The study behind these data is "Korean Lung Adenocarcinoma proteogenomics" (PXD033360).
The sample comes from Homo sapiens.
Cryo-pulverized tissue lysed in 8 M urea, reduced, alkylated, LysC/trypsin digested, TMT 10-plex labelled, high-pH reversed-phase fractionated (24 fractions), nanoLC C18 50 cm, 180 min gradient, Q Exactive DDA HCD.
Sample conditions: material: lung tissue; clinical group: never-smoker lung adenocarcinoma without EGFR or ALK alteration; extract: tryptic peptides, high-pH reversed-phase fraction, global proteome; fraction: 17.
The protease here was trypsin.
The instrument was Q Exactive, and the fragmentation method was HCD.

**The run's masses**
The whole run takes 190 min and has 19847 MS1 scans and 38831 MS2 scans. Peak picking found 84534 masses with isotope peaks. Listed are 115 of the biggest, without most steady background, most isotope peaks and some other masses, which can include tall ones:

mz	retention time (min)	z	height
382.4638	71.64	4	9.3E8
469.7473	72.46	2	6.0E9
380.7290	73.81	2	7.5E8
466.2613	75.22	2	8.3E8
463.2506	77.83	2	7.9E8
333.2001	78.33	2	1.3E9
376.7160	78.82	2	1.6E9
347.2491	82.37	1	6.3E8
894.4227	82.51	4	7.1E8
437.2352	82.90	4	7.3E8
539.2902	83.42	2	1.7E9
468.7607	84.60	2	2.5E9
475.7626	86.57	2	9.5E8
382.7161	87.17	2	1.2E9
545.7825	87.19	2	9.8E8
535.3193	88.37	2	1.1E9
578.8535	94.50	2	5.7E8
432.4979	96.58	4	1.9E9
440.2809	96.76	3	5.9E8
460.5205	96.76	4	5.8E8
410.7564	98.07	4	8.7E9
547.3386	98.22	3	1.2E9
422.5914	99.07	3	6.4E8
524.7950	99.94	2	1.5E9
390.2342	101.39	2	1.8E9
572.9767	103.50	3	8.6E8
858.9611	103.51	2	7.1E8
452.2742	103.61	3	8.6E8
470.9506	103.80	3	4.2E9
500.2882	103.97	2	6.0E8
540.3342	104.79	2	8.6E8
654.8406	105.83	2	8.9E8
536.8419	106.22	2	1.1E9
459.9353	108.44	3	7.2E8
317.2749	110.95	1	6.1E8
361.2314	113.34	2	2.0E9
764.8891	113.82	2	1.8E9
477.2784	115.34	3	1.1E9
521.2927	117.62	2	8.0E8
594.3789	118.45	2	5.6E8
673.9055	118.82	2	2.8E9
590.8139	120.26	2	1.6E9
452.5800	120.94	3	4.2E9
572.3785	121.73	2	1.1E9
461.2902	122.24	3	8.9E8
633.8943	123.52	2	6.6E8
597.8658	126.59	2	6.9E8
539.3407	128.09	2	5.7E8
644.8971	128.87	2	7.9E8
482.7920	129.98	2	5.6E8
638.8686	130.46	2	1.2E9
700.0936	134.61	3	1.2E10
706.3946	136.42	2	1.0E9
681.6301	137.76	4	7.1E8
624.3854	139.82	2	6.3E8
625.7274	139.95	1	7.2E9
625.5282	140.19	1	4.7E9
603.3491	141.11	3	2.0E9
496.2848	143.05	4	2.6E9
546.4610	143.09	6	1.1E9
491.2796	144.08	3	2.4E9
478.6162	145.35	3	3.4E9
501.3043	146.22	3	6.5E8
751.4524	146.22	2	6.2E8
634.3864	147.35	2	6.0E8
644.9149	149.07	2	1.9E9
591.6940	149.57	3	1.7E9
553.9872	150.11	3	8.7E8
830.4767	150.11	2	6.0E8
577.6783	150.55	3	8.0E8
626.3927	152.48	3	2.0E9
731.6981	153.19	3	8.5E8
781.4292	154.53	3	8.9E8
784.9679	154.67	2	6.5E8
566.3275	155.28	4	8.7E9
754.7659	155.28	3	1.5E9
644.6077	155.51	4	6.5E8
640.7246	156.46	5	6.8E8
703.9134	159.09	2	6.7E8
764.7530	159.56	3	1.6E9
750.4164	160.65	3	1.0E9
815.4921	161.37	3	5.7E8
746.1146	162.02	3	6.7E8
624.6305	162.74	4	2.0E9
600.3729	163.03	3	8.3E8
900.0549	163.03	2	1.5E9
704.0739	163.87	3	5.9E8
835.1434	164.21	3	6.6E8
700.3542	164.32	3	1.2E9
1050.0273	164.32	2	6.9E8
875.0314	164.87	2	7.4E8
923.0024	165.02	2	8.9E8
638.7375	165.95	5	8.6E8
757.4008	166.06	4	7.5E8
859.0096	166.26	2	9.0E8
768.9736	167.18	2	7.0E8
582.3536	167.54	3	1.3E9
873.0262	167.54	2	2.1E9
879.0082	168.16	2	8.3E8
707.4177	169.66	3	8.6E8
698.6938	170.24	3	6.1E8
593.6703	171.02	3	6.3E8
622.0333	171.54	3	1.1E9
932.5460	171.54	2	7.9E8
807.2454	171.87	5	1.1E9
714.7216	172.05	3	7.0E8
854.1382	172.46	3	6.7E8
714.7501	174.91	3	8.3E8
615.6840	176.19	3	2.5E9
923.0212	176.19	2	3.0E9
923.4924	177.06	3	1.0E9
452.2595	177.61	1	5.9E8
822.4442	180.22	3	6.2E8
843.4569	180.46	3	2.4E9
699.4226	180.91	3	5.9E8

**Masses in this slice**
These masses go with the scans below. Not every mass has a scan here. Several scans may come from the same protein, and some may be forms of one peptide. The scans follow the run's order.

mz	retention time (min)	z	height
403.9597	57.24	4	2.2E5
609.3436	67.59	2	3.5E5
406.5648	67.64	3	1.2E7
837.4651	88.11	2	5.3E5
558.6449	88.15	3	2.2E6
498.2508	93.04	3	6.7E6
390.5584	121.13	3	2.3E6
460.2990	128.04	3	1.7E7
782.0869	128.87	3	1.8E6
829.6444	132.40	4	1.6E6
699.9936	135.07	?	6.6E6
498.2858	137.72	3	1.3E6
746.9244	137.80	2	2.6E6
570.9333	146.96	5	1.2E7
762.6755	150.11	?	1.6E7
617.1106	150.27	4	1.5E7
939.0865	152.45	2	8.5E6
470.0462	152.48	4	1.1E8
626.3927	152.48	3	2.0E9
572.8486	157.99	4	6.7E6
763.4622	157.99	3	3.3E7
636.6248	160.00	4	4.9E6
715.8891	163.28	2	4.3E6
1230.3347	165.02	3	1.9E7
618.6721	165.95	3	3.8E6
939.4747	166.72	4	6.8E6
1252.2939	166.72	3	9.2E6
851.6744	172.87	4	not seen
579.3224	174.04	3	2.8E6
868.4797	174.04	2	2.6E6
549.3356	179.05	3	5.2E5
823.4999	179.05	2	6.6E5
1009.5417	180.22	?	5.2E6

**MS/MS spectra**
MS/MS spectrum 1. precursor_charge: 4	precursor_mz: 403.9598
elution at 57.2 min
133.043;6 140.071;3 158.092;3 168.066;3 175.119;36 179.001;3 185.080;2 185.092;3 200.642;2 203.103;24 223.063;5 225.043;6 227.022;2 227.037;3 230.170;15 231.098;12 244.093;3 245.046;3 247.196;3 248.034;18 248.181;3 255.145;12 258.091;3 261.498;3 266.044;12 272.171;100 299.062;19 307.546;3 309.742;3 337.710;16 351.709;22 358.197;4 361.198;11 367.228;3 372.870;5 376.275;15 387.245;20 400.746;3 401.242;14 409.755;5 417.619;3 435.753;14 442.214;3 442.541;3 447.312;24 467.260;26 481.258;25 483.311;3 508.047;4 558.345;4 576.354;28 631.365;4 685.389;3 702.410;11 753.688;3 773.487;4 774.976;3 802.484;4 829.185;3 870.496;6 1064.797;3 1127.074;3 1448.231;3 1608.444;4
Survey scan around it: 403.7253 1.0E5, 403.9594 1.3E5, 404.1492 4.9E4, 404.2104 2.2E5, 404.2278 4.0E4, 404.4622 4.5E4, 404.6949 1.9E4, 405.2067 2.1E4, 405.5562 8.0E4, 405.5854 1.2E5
Hits: {"[TMT6plex]-RTSGAVC[Carbamidomethyl]HQDPR": "85%"}
Labelled peaks: 133.04 -> C(cam) immonium | 158.09 -> y1-17 | 175.12 -> y1 | 230.17 -> intact tag | 255.15 -> y2-17 | 272.17 -> y2 | 351.71 -> b5(2+) | 401.24 -> b6(2+) | 481.26 -> b7(2+) | 685.39 -> b5-17 | 702.41 -> b5

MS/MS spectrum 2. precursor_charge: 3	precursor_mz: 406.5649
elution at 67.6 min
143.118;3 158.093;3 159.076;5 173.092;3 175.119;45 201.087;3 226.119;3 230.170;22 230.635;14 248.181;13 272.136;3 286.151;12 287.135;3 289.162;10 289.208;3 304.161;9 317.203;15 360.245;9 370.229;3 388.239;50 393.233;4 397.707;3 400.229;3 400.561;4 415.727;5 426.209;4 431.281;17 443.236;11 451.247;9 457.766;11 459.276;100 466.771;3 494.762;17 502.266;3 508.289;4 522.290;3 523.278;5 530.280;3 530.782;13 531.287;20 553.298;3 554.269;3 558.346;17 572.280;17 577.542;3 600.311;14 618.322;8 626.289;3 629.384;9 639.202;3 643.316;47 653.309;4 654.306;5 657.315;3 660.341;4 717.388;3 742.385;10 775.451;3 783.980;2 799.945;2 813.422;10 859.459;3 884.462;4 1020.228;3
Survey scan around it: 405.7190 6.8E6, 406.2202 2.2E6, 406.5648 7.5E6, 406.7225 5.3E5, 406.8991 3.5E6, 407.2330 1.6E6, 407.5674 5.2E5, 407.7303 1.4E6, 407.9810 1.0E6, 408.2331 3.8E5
Hits: {"[TMT6plex]-SAAVAERER": "99%"}
Labelled peaks: 158.09 -> y1-17 | 173.09 -> int AE-28 | 175.12 -> y1 | 201.09 -> int AE | 230.17 -> intact tag | 230.64 -> y3(2+) | 286.15 -> y2-18 | 287.14 -> y2-17 | 289.21 -> a1 | 304.16 -> y2 | 317.20 -> b1 | 360.25 -> a2 | 370.23 -> b2-18 | 388.24 -> b2 | 400.56 -> precursor-18(3+) | 415.73 -> y7(2+) | 431.28 -> a3 | 443.24 -> y3-17 | 451.25 -> y8(2+) | 457.77 -> b7(2+) | 459.28 -> b3 | 522.29 -> b8(2+) | 558.35 -> b4 | 572.28 -> y4-17 | 629.38 -> b5 | 643.32 -> y5-17 | 660.34 -> y5 | 742.39 -> y6-17 | 813.42 -> y7-17 | 884.46 -> y8-17

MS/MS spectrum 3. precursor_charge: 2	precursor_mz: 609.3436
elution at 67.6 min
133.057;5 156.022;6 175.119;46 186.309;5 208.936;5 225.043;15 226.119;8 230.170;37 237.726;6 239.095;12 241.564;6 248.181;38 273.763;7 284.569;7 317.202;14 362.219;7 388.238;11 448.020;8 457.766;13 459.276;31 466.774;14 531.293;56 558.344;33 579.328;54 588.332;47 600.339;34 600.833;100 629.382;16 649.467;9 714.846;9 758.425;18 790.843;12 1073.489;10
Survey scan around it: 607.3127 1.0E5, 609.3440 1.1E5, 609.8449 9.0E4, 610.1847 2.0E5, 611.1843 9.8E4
The same neutral mass as scan 2, in a different charge state and at about the same time. Recurring here: that scan's b1, b2, b3, b4, b5, b7(2+) and y1.
Hits: {"[TMT6plex]-SAAVAERER": "99%"}
Labelled peaks: 175.12 -> y1 | 230.17 -> intact tag | 317.20 -> b1 | 388.24 -> b2 | 457.77 -> b7(2+) | 459.28 -> b3 | 558.34 -> b4 | 600.34 -> precursor-18(2+) | 600.83 -> precursor-17(2+) | 629.38 -> b5 | 758.43 -> b6

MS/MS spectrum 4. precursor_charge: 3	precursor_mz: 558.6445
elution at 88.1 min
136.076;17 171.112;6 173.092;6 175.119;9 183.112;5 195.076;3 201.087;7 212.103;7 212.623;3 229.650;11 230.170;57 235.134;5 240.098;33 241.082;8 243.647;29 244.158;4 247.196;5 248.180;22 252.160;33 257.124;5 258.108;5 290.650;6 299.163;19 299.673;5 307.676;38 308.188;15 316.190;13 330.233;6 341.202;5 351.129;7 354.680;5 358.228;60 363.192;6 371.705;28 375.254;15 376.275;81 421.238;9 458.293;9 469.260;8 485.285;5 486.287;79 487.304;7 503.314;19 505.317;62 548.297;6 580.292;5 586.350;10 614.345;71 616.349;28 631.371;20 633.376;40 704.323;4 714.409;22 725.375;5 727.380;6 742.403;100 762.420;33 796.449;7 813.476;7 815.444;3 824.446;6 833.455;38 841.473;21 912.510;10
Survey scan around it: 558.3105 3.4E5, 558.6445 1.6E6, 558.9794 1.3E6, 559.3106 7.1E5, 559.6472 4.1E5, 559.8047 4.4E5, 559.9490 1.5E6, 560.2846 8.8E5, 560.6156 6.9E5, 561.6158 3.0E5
Hits: {"[TMT6plex]-QQQQVAEQEK[TMT6plex]": "99%"}
Labelled peaks: 171.11 -> int VA | 173.09 -> int AE-28 | 201.09 -> int AE | 230.17 -> intact tag | 240.10 -> int EQ-18 | 244.16 -> y2-18(2+) | 257.12 -> int QQ | 258.11 -> int EQ | 308.19 -> y3-18(2+) | 330.23 -> a1 | 358.23 -> b1 | 376.28 -> y1 | 458.29 -> a2 | 469.26 -> b2-17 | 486.29 -> b2 | 487.30 -> y2-18 | 505.32 -> y2 | 586.35 -> a3 | 614.35 -> b3 | 616.35 -> y3-17 | 633.38 -> y3 | 714.41 -> a4 | 725.38 -> b4-17 | 742.40 -> b4 | 762.42 -> y4 | 813.48 -> a5 | 815.44 -> y5-18 | 824.45 -> b5-17 | 833.46 -> y5 | 841.47 -> b5 | 912.51 -> b6

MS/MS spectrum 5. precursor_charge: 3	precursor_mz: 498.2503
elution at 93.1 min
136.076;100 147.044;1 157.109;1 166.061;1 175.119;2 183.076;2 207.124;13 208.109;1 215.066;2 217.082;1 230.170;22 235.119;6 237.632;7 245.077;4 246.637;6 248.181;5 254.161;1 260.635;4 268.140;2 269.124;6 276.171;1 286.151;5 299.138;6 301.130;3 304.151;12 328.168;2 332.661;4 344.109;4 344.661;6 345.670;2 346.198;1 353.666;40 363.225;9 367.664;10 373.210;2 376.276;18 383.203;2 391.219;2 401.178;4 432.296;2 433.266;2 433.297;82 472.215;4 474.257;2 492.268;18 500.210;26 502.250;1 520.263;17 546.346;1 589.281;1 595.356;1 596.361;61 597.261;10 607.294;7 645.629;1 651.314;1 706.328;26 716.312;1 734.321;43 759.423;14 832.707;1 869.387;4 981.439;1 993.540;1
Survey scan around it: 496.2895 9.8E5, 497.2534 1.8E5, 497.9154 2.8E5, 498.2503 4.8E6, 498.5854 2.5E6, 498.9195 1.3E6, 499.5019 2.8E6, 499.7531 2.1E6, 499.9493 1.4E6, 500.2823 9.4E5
Hits: {"[Acetyl]-GDERPHYYGK[TMT6plex]": "99%"}
Labelled peaks: 136.08 -> Y immonium | 207.12 -> int PH-28 | 215.07 -> b2 | 217.08 -> int DE-28 | 230.17 -> intact tag | 235.12 -> int PH | 245.08 -> int DE | 254.16 -> int RP | 268.14 -> int ER-18 | 286.15 -> int ER | 299.14 -> b5(2+) | 301.13 -> int HY | 344.11 -> b3 | 367.66 -> b6(2+) | 376.28 -> y1 | 383.20 -> int ERP | 391.22 -> int RPH | 401.18 -> int DER | 433.30 -> y2 | 472.22 -> a4 | 500.21 -> b4 | 520.26 -> int ERPH | 596.36 -> y3 | 597.26 -> b5 | 706.33 -> a6 | 716.31 -> b6-18 | 734.32 -> b6 | 759.42 -> y4 | 993.54 -> y6

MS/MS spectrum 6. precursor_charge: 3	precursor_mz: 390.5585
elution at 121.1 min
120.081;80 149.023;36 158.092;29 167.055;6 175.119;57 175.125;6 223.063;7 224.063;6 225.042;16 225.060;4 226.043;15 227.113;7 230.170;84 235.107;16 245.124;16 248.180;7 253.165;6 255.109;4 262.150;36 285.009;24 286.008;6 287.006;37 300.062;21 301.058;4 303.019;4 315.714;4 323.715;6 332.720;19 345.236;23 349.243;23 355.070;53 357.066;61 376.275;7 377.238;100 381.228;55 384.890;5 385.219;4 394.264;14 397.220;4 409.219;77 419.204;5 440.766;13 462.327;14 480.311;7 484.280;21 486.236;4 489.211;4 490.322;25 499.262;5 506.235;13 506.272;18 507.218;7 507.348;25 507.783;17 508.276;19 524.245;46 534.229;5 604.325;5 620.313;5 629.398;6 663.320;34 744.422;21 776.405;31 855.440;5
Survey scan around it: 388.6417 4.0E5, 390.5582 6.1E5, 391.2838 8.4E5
Hits: {"[TMT6plex]-FIRDFSR": "98%"}
Labelled peaks: 120.08 -> F immonium | 158.09 -> y1-17 | 175.12 -> y1 | 230.17 -> intact tag | 235.11 -> int FS | 245.12 -> y2-17 | 262.15 -> y2 | 323.72 -> b3(2+) | 349.24 -> a1 | 377.24 -> b1 | 381.23 -> b4(2+) | 385.22 -> int IRD | 397.22 -> y6(2+) | 409.22 -> y3 | 419.20 -> int RDF | 462.33 -> a2 | 490.32 -> b2 | 506.24 -> y4-18 | 507.22 -> y4-17 | 524.25 -> y4 | 629.40 -> b3-17 | 663.32 -> y5-17 | 744.42 -> b4-17 | 776.41 -> y6-17

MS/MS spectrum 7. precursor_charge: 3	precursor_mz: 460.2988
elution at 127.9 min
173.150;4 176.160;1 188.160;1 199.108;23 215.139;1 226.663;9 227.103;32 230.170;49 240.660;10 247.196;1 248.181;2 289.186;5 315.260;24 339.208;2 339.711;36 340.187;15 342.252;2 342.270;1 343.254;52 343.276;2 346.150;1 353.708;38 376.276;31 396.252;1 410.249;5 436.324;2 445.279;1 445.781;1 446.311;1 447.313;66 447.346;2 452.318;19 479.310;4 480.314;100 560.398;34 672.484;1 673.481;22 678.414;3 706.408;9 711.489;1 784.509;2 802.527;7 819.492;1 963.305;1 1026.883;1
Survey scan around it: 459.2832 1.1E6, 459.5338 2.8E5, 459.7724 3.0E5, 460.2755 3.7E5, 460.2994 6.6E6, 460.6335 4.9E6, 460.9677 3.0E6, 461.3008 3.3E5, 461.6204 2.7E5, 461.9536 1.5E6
Hits: {"[TMT6plex]-IHPELLAK[TMT6plex]": "99%"}
Labelled peaks: 199.11 -> int PE-28 | 227.10 -> int PE | 230.17 -> intact tag | 240.66 -> b2(2+) | 289.19 -> b3(2+) | 315.26 -> a1 | 340.19 -> int PEL | 343.25 -> b1 | 353.71 -> b4(2+) | 376.28 -> y1 | 410.25 -> b5(2+) | 447.31 -> y2 | 452.32 -> a2 | 480.31 -> b2 | 560.40 -> y3 | 673.48 -> y4 | 678.41 -> a4 | 706.41 -> b4 | 784.51 -> y5-18 | 802.53 -> y5 | 819.49 -> b5

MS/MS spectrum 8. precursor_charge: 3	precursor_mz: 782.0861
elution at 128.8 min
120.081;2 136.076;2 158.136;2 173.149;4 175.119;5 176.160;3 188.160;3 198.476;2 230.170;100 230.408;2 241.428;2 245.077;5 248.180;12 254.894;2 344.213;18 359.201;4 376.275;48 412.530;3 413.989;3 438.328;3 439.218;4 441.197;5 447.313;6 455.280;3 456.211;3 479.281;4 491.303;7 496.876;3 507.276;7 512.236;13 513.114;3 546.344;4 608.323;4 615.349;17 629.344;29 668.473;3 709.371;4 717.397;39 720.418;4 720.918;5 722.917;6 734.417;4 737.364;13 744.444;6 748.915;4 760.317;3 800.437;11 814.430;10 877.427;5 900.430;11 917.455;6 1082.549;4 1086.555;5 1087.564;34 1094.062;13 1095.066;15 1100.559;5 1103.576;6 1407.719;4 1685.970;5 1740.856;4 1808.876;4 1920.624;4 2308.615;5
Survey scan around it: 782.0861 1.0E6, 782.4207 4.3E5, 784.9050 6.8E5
Hits: {"[TMT6plex]-NYTEYK[TMT6plex]PLC[Carbamidomethyl]PEDK[TMT6plex]": "99%"}
Labelled peaks: 136.08 -> Y immonium | 230.17 -> intact tag | 245.08 -> int ED | 344.21 -> b1 | 359.20 -> y4(2+) | 376.28 -> y1 | 439.22 -> y5(2+) | 479.28 -> a2 | 491.30 -> y2 | 507.28 -> b2 | 608.32 -> b3 | 629.34 -> b6(2+) | 709.37 -> a4 | 717.40 -> y4 | 722.92 -> y8(2+) | 734.42 -> b8(2+) | 737.36 -> b4 | 814.43 -> b9(2+) | 877.43 -> y5 | 900.43 -> b5 | 1087.56 -> y7

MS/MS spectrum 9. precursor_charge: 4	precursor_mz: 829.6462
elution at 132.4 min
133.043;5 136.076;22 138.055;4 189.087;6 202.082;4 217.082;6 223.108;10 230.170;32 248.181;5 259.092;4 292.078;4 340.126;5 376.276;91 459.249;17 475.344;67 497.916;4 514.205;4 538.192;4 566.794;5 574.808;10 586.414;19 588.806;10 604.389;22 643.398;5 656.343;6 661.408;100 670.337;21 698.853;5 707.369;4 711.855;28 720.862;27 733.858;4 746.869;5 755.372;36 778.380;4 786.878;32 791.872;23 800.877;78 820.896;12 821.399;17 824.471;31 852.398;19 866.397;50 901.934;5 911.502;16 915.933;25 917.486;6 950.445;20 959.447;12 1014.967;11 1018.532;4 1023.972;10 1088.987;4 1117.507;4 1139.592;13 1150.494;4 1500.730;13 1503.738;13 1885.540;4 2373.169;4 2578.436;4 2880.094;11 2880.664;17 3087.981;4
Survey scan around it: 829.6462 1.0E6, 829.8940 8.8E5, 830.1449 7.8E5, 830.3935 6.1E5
Hits: {"[TMT6plex]-SVTREDTGTYTC[Carbamidomethyl]MVSEEGGNSYGEVK[TMT6plex] at M+1": "99%"}
Labelled peaks: 133.04 -> C(cam) immonium | 136.08 -> Y immonium | 189.09 -> int DT-28 | 202.08 -> int NS | 217.08 -> int DT | 230.17 -> intact tag | 259.09 -> int EE | 292.08 -> int C[Carbamidomethyl]M | 376.28 -> y1 | 459.25 -> b6(2+) | 475.34 -> y2 | 588.81 -> b9(2+) | 604.39 -> y3 | 643.40 -> y4-18 | 661.41 -> y4 | 670.34 -> b10(2+) | 711.86 -> b11-18(2+) | 720.86 -> b11(2+) | 733.86 -> y12-18(2+) | 791.87 -> b12-18(2+) | 800.88 -> b12(2+) | 824.47 -> y5 | 866.40 -> b13(2+) | 911.50 -> y6 | 915.93 -> b14(2+) | 917.49 -> b6 | 950.45 -> b15-18(2+) | 959.45 -> b15(2+) | 1014.97 -> b16-18(2+) | 1018.53 -> b7 | 1023.97 -> b16(2+) | 1139.59 -> y9

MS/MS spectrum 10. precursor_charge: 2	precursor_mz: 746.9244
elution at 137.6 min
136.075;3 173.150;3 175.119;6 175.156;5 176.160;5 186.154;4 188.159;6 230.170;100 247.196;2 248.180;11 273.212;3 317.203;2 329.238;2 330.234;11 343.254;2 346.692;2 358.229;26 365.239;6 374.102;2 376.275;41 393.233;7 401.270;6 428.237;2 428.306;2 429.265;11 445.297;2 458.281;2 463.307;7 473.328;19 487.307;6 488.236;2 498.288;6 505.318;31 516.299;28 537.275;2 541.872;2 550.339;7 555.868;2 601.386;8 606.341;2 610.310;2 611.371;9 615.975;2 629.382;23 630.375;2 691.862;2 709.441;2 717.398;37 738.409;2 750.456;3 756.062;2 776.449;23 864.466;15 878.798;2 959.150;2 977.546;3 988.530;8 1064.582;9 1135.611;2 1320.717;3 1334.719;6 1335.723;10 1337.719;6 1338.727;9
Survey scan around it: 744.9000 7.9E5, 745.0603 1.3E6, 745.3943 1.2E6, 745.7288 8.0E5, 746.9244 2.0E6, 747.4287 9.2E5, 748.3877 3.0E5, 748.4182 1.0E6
Hits: {"[TMT6plex]-QASLFPDEK[TMT6plex]": "99%"}
Labelled peaks: 230.17 -> intact tag | 330.23 -> a1 | 358.23 -> b1 | 376.28 -> y1 | 401.27 -> a2 | 429.27 -> b2 | 487.31 -> y2-18 | 498.29 -> b3-18 | 505.32 -> y2 | 516.30 -> b3 | 601.39 -> a4 | 611.37 -> b4-18 | 629.38 -> b4 | 717.40 -> y4 | 738.41 -> precursor-17(2+) | 776.45 -> b5 | 864.47 -> y5 | 977.55 -> y6 | 988.53 -> b7 | 1064.58 -> y7 | 1135.61 -> y8

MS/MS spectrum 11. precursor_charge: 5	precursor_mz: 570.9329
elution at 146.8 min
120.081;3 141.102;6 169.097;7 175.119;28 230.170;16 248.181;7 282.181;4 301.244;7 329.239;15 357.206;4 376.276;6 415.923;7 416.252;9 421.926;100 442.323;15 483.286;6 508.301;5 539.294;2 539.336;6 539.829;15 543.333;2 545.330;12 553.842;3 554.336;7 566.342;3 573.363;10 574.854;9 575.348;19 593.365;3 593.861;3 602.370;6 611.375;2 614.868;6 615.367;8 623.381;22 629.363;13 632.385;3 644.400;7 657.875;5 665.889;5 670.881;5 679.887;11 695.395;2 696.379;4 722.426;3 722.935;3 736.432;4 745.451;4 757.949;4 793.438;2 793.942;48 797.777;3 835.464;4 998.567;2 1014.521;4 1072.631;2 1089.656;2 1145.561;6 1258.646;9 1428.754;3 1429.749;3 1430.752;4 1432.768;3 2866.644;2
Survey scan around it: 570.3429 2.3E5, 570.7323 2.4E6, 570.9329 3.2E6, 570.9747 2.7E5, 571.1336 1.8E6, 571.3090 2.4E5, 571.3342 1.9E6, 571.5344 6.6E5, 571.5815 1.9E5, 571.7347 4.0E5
Hits: {"[TMT6plex]-VIMATNRIETLDPALIRPGRIDR at M+1": "99%"}
Labelled peaks: 141.10 -> int PA-28 | 169.10 -> int PA | 175.12 -> y1 | 230.17 -> intact tag | 282.18 -> int PAL | 301.24 -> a1 | 329.24 -> b1 | 357.21 -> y6(2+) | 421.93 -> y11(3+) | 442.32 -> b2 | 483.29 -> y8-17(2+) | 508.30 -> b7(2+) | 539.29 -> int PGRID | 539.34 -> y9-18(2+) | 539.83 -> y9-17(2+) | 573.36 -> b3 | 574.85 -> y10-18(2+) | 575.35 -> y10-17(2+) | 623.38 -> y11-18(2+) | 629.36 -> b9(2+) | 632.39 -> y11(2+) | 644.40 -> b4 | 670.88 -> b10-18(2+) | 679.89 -> b10(2+) | 695.40 -> y6-18 | 696.38 -> y6-17 | 736.43 -> b11(2+) | 745.45 -> b5 | 793.94 -> b12(2+) | 998.57 -> b7-17

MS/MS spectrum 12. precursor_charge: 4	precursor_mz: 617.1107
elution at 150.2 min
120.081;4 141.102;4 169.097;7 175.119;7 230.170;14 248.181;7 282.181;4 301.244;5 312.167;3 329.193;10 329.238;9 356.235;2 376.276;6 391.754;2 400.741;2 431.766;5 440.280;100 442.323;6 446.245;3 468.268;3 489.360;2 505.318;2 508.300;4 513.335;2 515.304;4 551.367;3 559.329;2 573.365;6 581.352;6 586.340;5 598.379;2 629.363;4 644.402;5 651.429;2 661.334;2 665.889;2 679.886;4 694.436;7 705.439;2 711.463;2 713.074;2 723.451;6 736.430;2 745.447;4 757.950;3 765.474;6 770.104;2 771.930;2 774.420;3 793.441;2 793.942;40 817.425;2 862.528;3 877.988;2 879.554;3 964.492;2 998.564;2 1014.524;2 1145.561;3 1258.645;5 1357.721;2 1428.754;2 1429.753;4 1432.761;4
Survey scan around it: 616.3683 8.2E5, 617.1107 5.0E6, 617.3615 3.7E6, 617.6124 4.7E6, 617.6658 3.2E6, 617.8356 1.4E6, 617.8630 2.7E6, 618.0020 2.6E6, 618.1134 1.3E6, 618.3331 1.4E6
Hits: {"[TMT6plex]-VIMATNRIETLDPALIRPGR": "99%"}
Labelled peaks: 141.10 -> int PA-28 | 169.10 -> int PA | 175.12 -> y1 | 230.17 -> intact tag | 282.18 -> int PAL | 301.24 -> a1 | 312.17 -> y3-17 | 329.19 -> y3 | 329.24 -> b1 | 356.24 -> y6(2+) | 391.75 -> y7(2+) | 431.77 -> y8-17(2+) | 440.28 -> y8(2+) | 442.32 -> b2 | 468.27 -> y4-17 | 508.30 -> b7(2+) | 551.37 -> int PALIR | 573.37 -> b3 | 581.35 -> y5-17 | 598.38 -> y5 | 629.36 -> b9(2+) | 644.40 -> b4 | 679.89 -> b10(2+) | 694.44 -> y6-17 | 711.46 -> y6 | 736.43 -> b11(2+) | 745.45 -> b5 | 765.47 -> y7-17 | 793.94 -> b12(2+) | 862.53 -> y8-17 | 877.99 -> b14(2+) | 879.55 -> y8 | 998.56 -> b7-17

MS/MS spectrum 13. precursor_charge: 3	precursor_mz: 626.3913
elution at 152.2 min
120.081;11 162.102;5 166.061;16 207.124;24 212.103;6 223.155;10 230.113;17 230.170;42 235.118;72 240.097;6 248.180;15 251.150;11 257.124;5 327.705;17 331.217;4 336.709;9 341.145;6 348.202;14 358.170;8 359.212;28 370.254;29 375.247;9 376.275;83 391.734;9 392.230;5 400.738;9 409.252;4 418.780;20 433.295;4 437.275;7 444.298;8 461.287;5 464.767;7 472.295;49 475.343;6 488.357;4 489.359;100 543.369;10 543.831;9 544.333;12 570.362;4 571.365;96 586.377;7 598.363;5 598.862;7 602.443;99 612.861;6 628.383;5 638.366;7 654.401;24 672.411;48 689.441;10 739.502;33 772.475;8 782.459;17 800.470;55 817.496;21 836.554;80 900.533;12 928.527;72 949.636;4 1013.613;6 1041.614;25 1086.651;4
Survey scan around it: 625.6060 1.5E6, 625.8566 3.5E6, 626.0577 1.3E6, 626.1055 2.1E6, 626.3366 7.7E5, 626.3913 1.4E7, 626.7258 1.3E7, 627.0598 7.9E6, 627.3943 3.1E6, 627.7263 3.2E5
Hits: {"[TMT6plex]-ELVTQQLPHLLK[TMT6plex]": "99%"}
Labelled peaks: 207.12 -> int PH-28 | 212.10 -> int TQ-18 | 223.16 -> int HL-28 | 230.11 -> int TQ | 230.17 -> intact tag | 235.12 -> int PH | 251.15 -> int HL | 257.12 -> int QQ | 331.22 -> a1 | 348.20 -> int LPH | 358.17 -> int TQQ | 359.21 -> b1 | 370.25 -> y4(2+) | 376.28 -> y1 | 418.78 -> y5(2+) | 444.30 -> a2 | 461.29 -> int LPHL | 472.30 -> b2 | 489.36 -> y2 | 543.37 -> a3 | 571.37 -> b3 | 602.44 -> y3 | 638.37 -> b9(2+) | 654.40 -> b4-18 | 672.41 -> b4 | 739.50 -> y4 | 772.48 -> a5 | 782.46 -> b5-18 | 800.47 -> b5 | 836.55 -> y5 | 900.53 -> a6 | 928.53 -> b6 | 949.64 -> y6 | 1013.61 -> a7 | 1041.61 -> b7

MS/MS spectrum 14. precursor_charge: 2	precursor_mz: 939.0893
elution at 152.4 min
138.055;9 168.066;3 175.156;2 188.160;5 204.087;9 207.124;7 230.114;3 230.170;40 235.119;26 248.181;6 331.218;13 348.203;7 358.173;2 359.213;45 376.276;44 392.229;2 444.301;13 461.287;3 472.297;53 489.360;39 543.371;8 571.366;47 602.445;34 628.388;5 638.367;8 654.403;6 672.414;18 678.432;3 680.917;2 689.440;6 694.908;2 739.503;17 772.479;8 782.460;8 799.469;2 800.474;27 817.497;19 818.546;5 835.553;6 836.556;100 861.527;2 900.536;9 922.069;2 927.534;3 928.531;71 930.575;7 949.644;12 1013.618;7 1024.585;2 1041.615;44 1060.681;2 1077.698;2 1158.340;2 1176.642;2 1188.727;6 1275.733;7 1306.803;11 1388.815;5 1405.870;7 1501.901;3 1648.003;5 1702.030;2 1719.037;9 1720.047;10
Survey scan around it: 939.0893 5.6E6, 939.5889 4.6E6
The same neutral mass as scan 13, in a different charge state and at about the same time. Shared peaks include that scan's b7, b9(2+), y1, y2, y3, y4, y5 and y6.
Hits: {"[TMT6plex]-ELVTQQLPHLLK[TMT6plex]": "99%"}
Labelled peaks: 207.12 -> int PH-28 | 230.11 -> int TQ | 230.17 -> intact tag | 235.12 -> int PH | 331.22 -> a1 | 348.20 -> int LPH | 358.17 -> int TQQ | 359.21 -> b1 | 376.28 -> y1 | 444.30 -> a2 | 461.29 -> int LPHL | 472.30 -> b2 | 489.36 -> y2 | 543.37 -> a3 | 571.37 -> b3 | 602.45 -> y3 | 638.37 -> b9(2+) | 654.40 -> b4-18 | 672.41 -> b4 | 694.91 -> b10(2+) | 739.50 -> y4 | 772.48 -> a5 | 782.46 -> b5-18 | 800.47 -> b5 | 836.56 -> y5 | 900.54 -> a6 | 928.53 -> b6 | 930.58 -> precursor-17(2+) | 949.64 -> y6 | 1013.62 -> a7 | 1024.59 -> b7-17 | 1041.62 -> b7 | 1060.68 -> y7-17 | 1077.70 -> y7 | 1188.73 -> y8-17 | 1275.73 -> b9 | 1306.80 -> y9 | 1388.82 -> b10 | 1405.87 -> y10 | 1501.90 -> b11

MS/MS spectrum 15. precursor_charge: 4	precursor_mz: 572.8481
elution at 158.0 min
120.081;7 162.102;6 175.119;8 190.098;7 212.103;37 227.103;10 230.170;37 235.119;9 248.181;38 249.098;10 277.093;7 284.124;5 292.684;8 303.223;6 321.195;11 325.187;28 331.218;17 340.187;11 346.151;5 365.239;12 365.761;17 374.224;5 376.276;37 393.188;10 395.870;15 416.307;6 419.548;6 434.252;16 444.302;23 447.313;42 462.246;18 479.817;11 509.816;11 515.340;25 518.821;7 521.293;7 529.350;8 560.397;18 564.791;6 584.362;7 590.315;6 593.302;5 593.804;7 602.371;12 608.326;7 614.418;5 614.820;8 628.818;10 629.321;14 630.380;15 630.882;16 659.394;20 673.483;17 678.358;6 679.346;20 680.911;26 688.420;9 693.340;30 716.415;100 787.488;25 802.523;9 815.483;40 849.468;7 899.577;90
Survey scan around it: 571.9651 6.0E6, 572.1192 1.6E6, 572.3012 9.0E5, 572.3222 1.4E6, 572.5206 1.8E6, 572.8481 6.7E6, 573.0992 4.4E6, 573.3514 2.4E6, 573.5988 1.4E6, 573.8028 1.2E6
Relative to scan 7, this peptide measures about 909.49 Da heavier. Shared peaks include that scan's y1, y2, y3, y4 and y5.
Hits: {"[TMT6plex]-TIASGGVLPNIHPELLAK[TMT6plex]": "99%"}
Labelled peaks: 212.10 -> int PN | 227.10 -> int PE | 230.17 -> intact tag | 235.12 -> int HP | 303.22 -> a1 | 325.19 -> int LPN | 331.22 -> b1 | 340.19 -> int PEL | 376.28 -> y1 | 416.31 -> a2 | 444.30 -> b2 | 447.31 -> y2 | 462.25 -> int PNIH | 509.82 -> y7-18(2+) | 515.34 -> b3 | 518.82 -> y7(2+) | 560.40 -> y3 | 584.36 -> b4-18 | 602.37 -> b4 | 659.39 -> b5 | 673.48 -> y4 | 680.91 -> y10(2+) | 688.42 -> a6 | 716.42 -> b6 | 787.49 -> a7 | 802.52 -> y5 | 815.48 -> b7 | 899.58 -> y6

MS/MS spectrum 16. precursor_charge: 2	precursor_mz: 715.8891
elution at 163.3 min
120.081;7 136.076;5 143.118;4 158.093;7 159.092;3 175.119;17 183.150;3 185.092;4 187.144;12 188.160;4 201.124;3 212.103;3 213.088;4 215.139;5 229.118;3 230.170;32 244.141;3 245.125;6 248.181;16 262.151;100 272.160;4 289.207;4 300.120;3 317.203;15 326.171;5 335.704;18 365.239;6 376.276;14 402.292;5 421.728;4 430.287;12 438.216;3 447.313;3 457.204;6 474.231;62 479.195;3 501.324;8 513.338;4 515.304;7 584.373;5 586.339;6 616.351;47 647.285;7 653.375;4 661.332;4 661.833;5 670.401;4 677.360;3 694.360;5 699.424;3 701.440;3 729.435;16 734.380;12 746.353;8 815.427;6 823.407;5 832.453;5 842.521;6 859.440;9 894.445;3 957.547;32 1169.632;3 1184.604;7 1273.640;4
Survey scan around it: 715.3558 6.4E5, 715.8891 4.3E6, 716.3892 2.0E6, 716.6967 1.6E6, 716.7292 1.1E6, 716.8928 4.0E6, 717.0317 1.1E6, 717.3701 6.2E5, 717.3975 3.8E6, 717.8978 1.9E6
Hits: {"[TMT6plex]-SLADILDPDSR": "99%"}
Labelled peaks: 158.09 -> y1-17 | 175.12 -> y1 | 185.09 -> int DP-28 | 201.12 -> int DI-28 | 213.09 -> int DP | 229.12 -> int DI | 230.17 -> intact tag | 244.14 -> y2-18 | 245.13 -> y2-17 | 262.15 -> y2 | 289.21 -> a1 | 300.12 -> int PDS | 317.20 -> b1 | 326.17 -> int LDP | 402.29 -> a2 | 430.29 -> b2 | 457.20 -> y4-17 | 474.23 -> y4 | 501.32 -> b3 | 616.35 -> b4 | 701.44 -> a5 | 729.44 -> b5 | 815.43 -> y7 | 842.52 -> b6 | 957.55 -> b7 | 1169.63 -> b9

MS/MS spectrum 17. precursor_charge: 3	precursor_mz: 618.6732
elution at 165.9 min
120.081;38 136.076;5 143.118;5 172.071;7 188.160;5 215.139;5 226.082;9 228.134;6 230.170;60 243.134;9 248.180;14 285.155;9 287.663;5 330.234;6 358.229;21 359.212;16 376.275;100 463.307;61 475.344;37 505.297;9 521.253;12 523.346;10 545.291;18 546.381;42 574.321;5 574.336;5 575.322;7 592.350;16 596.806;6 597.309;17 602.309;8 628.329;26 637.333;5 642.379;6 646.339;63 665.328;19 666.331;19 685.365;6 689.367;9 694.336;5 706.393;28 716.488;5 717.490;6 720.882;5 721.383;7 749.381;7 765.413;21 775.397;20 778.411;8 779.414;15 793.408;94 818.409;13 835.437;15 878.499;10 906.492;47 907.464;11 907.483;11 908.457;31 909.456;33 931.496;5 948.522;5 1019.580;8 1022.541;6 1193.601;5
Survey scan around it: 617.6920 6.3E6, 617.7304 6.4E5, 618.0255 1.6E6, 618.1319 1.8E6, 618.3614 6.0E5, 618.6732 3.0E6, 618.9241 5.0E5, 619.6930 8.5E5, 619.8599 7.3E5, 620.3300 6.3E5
Hits: {"[TMT6plex]-EWTFIIENESK[TMT6plex]": "99%"}
Labelled peaks: 120.08 -> F immonium | 215.14 -> int IE-28 | 230.17 -> intact tag | 243.13 -> int IE | 359.21 -> b1 | 376.28 -> y1 | 463.31 -> y2 | 545.29 -> b2 | 574.34 -> y3-18 | 575.32 -> y3-17 | 592.35 -> y3 | 628.33 -> b3-18 | 646.34 -> b3 | 689.37 -> y4-17 | 706.39 -> y4 | 765.41 -> a4 | 775.40 -> b4-18 | 793.41 -> b4 | 818.41 -> y5-17 | 835.44 -> y5 | 878.50 -> a5 | 906.49 -> b5 | 931.50 -> y6-17 | 948.52 -> y6 | 1019.58 -> b6

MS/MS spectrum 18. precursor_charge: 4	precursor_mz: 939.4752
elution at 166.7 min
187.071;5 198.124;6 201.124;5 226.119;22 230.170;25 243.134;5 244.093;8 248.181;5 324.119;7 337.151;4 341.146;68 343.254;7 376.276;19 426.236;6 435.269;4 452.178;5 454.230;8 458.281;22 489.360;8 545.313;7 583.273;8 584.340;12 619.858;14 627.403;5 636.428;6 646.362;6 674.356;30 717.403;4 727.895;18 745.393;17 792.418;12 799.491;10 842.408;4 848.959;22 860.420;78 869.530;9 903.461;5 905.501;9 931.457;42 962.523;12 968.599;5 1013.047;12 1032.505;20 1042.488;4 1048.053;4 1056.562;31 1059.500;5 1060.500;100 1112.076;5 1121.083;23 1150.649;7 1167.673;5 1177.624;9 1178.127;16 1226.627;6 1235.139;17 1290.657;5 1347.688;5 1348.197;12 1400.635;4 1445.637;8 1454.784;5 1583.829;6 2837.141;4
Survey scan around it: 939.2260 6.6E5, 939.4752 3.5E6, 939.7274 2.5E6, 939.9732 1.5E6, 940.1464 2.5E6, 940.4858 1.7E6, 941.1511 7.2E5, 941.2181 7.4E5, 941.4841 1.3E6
Hits: {"[TMT6plex]-LDSEADAEPQDLESTNLLESEAPRDYFLK[TMT6plex] at M+1": "99%"}
Labelled peaks: 187.07 -> int AD | 198.12 -> int PQ-28 | 226.12 -> int PQ | 230.17 -> intact tag | 243.13 -> int LE | 244.09 -> int QD | 341.15 -> int PQD | 343.25 -> b1 | 376.28 -> y1 | 454.23 -> int PQDL | 458.28 -> b2 | 489.36 -> y2 | 545.31 -> b3 | 583.27 -> int PQDLE | 584.34 -> y7(2+) | 619.86 -> y8(2+) | 636.43 -> y3 | 646.36 -> a4 | 674.36 -> b4 | 717.40 -> a5 | 727.90 -> y10(2+) | 745.39 -> b5 | 792.42 -> y11(2+) | 799.49 -> y4 | 842.41 -> b6-18 | 848.96 -> y12(2+) | 860.42 -> b6 | 903.46 -> a7 | 905.50 -> y13(2+) | 931.46 -> b7 | 962.52 -> y14(2+) | 1013.05 -> y15(2+) | 1032.51 -> a8 | 1042.49 -> b8-18 | 1048.05 -> y16-17(2+) | 1056.56 -> y16(2+) | 1060.50 -> b8 | 1112.08 -> y17-18(2+) | 1121.08 -> y17(2+) | 1150.65 -> y7-17 | 1167.67 -> y7 | 1177.62 -> y18(2+) | 1178.13 -> y18(2+) isotope | 1226.63 -> y19-17(2+) | 1235.14 -> y19(2+) | 1290.66 -> y20-17(2+) | 1347.69 -> y21(2+) | 1348.20 -> y21(2+) isotope | 1400.64 -> b11 | 1454.78 -> y10 | 1583.83 -> y11

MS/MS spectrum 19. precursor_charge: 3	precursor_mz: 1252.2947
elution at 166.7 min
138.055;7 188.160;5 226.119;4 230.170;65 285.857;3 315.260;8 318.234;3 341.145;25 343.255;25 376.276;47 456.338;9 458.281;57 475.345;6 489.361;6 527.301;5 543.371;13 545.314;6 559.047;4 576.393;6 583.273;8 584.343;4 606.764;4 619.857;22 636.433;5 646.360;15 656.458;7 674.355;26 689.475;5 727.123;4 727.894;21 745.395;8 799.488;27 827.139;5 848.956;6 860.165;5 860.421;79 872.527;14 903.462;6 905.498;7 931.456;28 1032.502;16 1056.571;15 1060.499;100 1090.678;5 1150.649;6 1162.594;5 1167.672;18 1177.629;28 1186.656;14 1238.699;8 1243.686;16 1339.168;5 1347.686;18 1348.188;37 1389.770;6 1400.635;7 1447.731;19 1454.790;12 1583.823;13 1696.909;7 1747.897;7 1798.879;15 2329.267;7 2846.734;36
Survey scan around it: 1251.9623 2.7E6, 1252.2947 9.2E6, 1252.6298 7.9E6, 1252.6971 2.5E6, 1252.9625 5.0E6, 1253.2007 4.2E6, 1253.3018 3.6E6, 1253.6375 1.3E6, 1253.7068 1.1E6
Hits: {"[TMT6plex]-LDSEADAEPQDLESTNLLESEAPRDYFLK[TMT6plex] at M+1": "99%"}
Labelled peaks: 226.12 -> int PQ | 230.17 -> intact tag | 315.26 -> a1 | 341.15 -> int PQD | 343.26 -> b1 | 376.28 -> y1 | 458.28 -> b2 | 489.36 -> y2 | 527.30 -> b3-18 | 545.31 -> b3 | 583.27 -> int PQDLE | 584.34 -> y7(2+) | 619.86 -> y8(2+) | 636.43 -> y3 | 646.36 -> a4 | 674.36 -> b4 | 727.89 -> y10(2+) | 745.40 -> b5 | 799.49 -> y4 | 848.96 -> y12(2+) | 860.42 -> b6 | 903.46 -> a7 | 905.50 -> y13(2+) | 931.46 -> b7 | 1032.50 -> a8 | 1056.57 -> y16(2+) | 1060.50 -> b8 | 1150.65 -> y7-17 | 1167.67 -> y7 | 1177.63 -> y18(2+) | 1238.70 -> y8 | 1339.17 -> y21-17(2+) | 1347.69 -> y21(2+) | 1348.19 -> y21(2+) isotope | 1400.64 -> b11 | 1447.73 -> y23(2+) | 1454.79 -> y10 | 1583.82 -> y11 | 1696.91 -> y12

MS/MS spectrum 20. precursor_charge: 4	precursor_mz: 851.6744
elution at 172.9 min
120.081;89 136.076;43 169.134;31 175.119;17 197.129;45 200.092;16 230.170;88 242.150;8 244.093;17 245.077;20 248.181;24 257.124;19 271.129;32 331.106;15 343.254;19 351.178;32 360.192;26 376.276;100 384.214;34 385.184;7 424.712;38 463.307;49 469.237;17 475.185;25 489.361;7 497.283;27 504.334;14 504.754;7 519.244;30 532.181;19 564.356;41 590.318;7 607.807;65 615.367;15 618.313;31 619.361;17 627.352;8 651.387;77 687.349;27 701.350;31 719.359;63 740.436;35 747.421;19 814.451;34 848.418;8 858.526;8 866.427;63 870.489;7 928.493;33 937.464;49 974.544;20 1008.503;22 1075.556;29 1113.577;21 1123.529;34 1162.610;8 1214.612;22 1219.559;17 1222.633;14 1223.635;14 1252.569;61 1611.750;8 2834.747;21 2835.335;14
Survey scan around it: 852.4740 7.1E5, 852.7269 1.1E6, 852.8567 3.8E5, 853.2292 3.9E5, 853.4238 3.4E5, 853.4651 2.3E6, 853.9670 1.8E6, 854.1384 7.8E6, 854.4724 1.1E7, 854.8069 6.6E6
Hits: {"[TMT6plex]-EC[Carbamidomethyl]VTFAADEPVYIAGQQAFFNYSTSK[TMT6plex] at M+2": "95%"}
Labelled peaks: 120.08 -> F immonium | 136.08 -> Y immonium | 169.13 -> int PV-28 | 197.13 -> int PV | 230.17 -> intact tag | 242.15 -> int IAG | 245.08 -> int DE | 257.12 -> int QQ | 360.19 -> int PVY | 376.28 -> y1 | 385.18 -> int AGQQ | 463.31 -> y2 | 519.24 -> b2 | 564.36 -> y3 | 590.32 -> a3 | 618.31 -> b3 | 651.39 -> y4 | 701.35 -> b4-18 | 719.36 -> b4 | 814.45 -> y5 | 848.42 -> b5-18 | 866.43 -> b5 | 928.49 -> y6 | 937.46 -> b6 | 1008.50 -> b7 | 1075.56 -> y7 | 1123.53 -> b8 | 1222.63 -> y8 | 1223.64 -> y8 isotope | 1252.57 -> b9 | 1611.75 -> b12

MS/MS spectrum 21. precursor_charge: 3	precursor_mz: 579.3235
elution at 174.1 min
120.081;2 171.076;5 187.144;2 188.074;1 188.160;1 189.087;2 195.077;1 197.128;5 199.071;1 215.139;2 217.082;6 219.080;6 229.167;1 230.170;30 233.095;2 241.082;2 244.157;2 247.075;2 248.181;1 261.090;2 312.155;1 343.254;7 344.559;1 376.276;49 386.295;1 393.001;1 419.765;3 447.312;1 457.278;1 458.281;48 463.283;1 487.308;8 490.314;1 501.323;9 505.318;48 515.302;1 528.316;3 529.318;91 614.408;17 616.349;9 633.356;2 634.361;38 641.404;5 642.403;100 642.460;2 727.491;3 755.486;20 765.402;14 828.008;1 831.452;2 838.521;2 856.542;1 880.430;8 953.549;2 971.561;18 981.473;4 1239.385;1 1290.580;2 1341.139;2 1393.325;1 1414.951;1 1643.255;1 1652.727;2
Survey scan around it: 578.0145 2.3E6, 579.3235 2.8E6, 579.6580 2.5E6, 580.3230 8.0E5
Hits: {"[TMT6plex]-LDAILTDMEEK[TMT6plex]": "99%"}
Labelled peaks: 187.14 -> int LT-28 | 189.09 -> int TD-28 | 197.13 -> int LT-18 | 199.07 -> int TD-18 | 215.14 -> int LT | 217.08 -> int TD | 219.08 -> int DM-28 | 230.17 -> intact tag | 233.10 -> int ME-28 | 244.16 -> y2-18(2+) | 247.08 -> int DM | 261.09 -> int ME | 343.25 -> b1 | 376.28 -> y1 | 458.28 -> b2 | 487.31 -> y2-18 | 501.32 -> a3 | 505.32 -> y2 | 529.32 -> b3 | 614.41 -> a4 | 616.35 -> y3-18 | 634.36 -> y3 | 642.40 -> b4 | 727.49 -> a5 | 755.49 -> b5 | 765.40 -> y4 | 838.52 -> b6-18 | 856.54 -> b6 | 880.43 -> y5 | 953.55 -> b7-18 | 971.56 -> b7 | 981.47 -> y6

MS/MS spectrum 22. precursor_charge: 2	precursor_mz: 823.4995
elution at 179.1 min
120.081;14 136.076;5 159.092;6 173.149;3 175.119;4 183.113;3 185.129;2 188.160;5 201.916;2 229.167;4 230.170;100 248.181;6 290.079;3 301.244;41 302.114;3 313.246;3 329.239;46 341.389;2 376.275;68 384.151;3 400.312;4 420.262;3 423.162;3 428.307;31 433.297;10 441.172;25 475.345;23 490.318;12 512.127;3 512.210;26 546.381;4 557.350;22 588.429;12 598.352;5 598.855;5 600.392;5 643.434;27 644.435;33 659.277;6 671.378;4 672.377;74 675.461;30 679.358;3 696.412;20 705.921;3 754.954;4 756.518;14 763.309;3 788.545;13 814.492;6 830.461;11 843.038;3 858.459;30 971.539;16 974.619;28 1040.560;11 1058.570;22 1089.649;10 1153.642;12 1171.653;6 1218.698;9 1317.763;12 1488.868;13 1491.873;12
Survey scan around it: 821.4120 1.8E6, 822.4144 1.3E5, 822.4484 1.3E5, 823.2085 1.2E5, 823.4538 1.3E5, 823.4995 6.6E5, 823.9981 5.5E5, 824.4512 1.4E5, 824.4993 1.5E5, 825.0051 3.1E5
Hits: {"[TMT6plex]-VVEDWLSLVK[TMT6plex]": "99%"}
Labelled peaks: 159.09 -> W immonium | 230.17 -> intact tag | 301.24 -> a1 | 302.11 -> int DW | 329.24 -> b1 | 376.28 -> y1 | 400.31 -> a2 | 428.31 -> b2 | 475.35 -> y2 | 557.35 -> b3 | 588.43 -> y3 | 672.38 -> b4 | 675.46 -> y4 | 788.55 -> y5 | 814.49 -> precursor-18(2+) | 830.46 -> a5 | 858.46 -> b5 | 971.54 -> b6 | 974.62 -> y6 | 1040.56 -> b7-18 | 1058.57 -> b7 | 1089.65 -> y7 | 1153.64 -> b8-18 | 1171.65 -> b8 | 1218.70 -> y8 | 1317.76 -> y9

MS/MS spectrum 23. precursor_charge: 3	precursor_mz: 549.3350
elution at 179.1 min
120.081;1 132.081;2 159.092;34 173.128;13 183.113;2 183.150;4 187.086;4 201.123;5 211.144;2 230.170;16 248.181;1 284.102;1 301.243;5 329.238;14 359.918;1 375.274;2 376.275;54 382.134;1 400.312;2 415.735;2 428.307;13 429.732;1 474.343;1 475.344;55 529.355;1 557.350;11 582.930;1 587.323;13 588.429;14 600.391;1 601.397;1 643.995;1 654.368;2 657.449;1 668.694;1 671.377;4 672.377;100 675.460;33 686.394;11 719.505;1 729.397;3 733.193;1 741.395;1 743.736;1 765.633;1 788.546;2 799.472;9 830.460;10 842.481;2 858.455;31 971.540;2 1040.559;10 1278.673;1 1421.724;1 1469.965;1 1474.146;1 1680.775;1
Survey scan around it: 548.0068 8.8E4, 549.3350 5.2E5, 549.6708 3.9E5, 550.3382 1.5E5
Same neutral mass as scan 22, at another charge and at about the same time. Recurring here: scan 22's b4, b5, b6, y1, y2, y3, y4 and y5.
Hits: {"[TMT6plex]-VVEDWLSLVK[TMT6plex]": "99%"}
Labelled peaks: 159.09 -> W immonium | 173.13 -> int LS-28 | 183.11 -> int LS-18 | 201.12 -> int LS | 230.17 -> intact tag | 301.24 -> a1 | 329.24 -> b1 | 376.28 -> y1 | 400.31 -> a2 | 428.31 -> b2 | 475.34 -> y2 | 529.36 -> a3 | 557.35 -> b3 | 588.43 -> y3 | 654.37 -> b4-18 | 657.45 -> y4-18 | 672.38 -> b4 | 675.46 -> y4 | 788.55 -> y5 | 830.46 -> a5 | 858.46 -> b5 | 971.54 -> b6 | 1040.56 -> b7-18

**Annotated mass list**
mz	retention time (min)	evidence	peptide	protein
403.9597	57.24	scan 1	[TMT6plex]-RTSGAVC[Carbamidomethyl]HQDPR	RHBDF2
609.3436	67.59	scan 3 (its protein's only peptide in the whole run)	[TMT6plex]-SAAVAERER	TRIM47 (rests on one peptide)
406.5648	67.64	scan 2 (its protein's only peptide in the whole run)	[TMT6plex]-SAAVAERER	TRIM47 (rests on one peptide)
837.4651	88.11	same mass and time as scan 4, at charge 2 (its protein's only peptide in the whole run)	[TMT6plex]-QQQQVAEQEK[TMT6plex]	TP53BP2 (rests on one peptide)
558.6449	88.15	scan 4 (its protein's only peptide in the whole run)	[TMT6plex]-QQQQVAEQEK[TMT6plex]	TP53BP2 (rests on one peptide)
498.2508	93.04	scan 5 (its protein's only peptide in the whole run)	[Acetyl]-GDERPHYYGK[TMT6plex]	SLC44A2 (rests on one peptide)
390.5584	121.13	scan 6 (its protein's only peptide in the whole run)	[TMT6plex]-FIRDFSR	INTS5 (rests on one peptide)
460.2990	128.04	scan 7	[TMT6plex]-IHPELLAK[TMT6plex]	MACROH2A1 (or a close relative)
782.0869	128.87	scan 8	[TMT6plex]-NYTEYK[TMT6plex]PLC[Carbamidomethyl]PEDK[TMT6plex]	FHIP2A
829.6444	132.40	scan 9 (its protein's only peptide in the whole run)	[TMT6plex]-SVTREDTGTYTC[Carbamidomethyl]MVSEEGGNSYGEVK[TMT6plex] at M+1	F11R (rests on one peptide)
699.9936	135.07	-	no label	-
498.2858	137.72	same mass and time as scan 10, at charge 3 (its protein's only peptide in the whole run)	[TMT6plex]-QASLFPDEK[TMT6plex]	EXOSC10 (rests on one peptide)
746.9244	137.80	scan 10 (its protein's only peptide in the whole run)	[TMT6plex]-QASLFPDEK[TMT6plex]	EXOSC10 (rests on one peptide)
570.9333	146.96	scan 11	[TMT6plex]-VIMATNRIETLDPALIRPGRIDR at M+1	PSMC1
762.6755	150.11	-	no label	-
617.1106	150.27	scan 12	[TMT6plex]-VIMATNRIETLDPALIRPGR	PSMC1
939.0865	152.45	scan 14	[TMT6plex]-ELVTQQLPHLLK[TMT6plex]	S100A13
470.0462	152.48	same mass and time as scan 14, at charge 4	[TMT6plex]-ELVTQQLPHLLK[TMT6plex]	S100A13
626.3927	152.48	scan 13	[TMT6plex]-ELVTQQLPHLLK[TMT6plex]	S100A13
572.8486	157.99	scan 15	[TMT6plex]-TIASGGVLPNIHPELLAK[TMT6plex]	MACROH2A1
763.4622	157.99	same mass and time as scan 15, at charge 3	[TMT6plex]-TIASGGVLPNIHPELLAK[TMT6plex]	MACROH2A1
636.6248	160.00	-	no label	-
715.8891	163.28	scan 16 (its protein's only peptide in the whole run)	[TMT6plex]-SLADILDPDSR	SHROOM3 (rests on one peptide)
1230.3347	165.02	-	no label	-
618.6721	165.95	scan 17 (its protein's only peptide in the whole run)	[TMT6plex]-EWTFIIENESK[TMT6plex]	EHBP1L1 (rests on one peptide)
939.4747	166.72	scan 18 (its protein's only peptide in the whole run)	[TMT6plex]-LDSEADAEPQDLESTNLLESEAPRDYFLK[TMT6plex] at M+1	TRIM47 (rests on one peptide)
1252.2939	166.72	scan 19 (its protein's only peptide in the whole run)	[TMT6plex]-LDSEADAEPQDLESTNLLESEAPRDYFLK[TMT6plex] at M+1	TRIM47 (rests on one peptide)
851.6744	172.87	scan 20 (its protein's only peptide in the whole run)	[TMT6plex]-EC[Carbamidomethyl]VTFAADEPVYIAGQQAFFNYSTSK[TMT6plex] at M+2	HNRNPLL (rests on one peptide)
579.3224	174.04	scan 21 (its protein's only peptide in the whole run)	[TMT6plex]-LDAILTDMEEK[TMT6plex]	PHYKPL (rests on one peptide)
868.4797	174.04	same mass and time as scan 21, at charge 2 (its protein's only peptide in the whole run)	[TMT6plex]-LDAILTDMEEK[TMT6plex]	PHYKPL (rests on one peptide)
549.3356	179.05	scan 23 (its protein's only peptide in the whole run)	[TMT6plex]-VVEDWLSLVK[TMT6plex]	PTP4A3 (rests on one peptide)
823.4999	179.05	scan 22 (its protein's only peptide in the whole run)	[TMT6plex]-VVEDWLSLVK[TMT6plex]	PTP4A3 (rests on one peptide)
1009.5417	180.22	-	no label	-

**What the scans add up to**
- Scans 2, 3, 18 and 19: 2 peptides of E3 ubiquitin-protein ligase TRIM47 (TRIM47, Q96LD4). These scans cover residues 258-266 and 397-425 of its 638 residues.
- Scans 7 and 15: 2 peptides of Core histone macro-H2A.1 (MACROH2A1, O75367). These scans cover residues 99-116 of its 369 residues. 1 of the peptides could also come from a close relative.
- Scans 11 and 12: 2 peptides of 26S proteasome regulatory subunit 4 (PSMC1, P62191). These scans cover residues 327-349 of its 440 residues.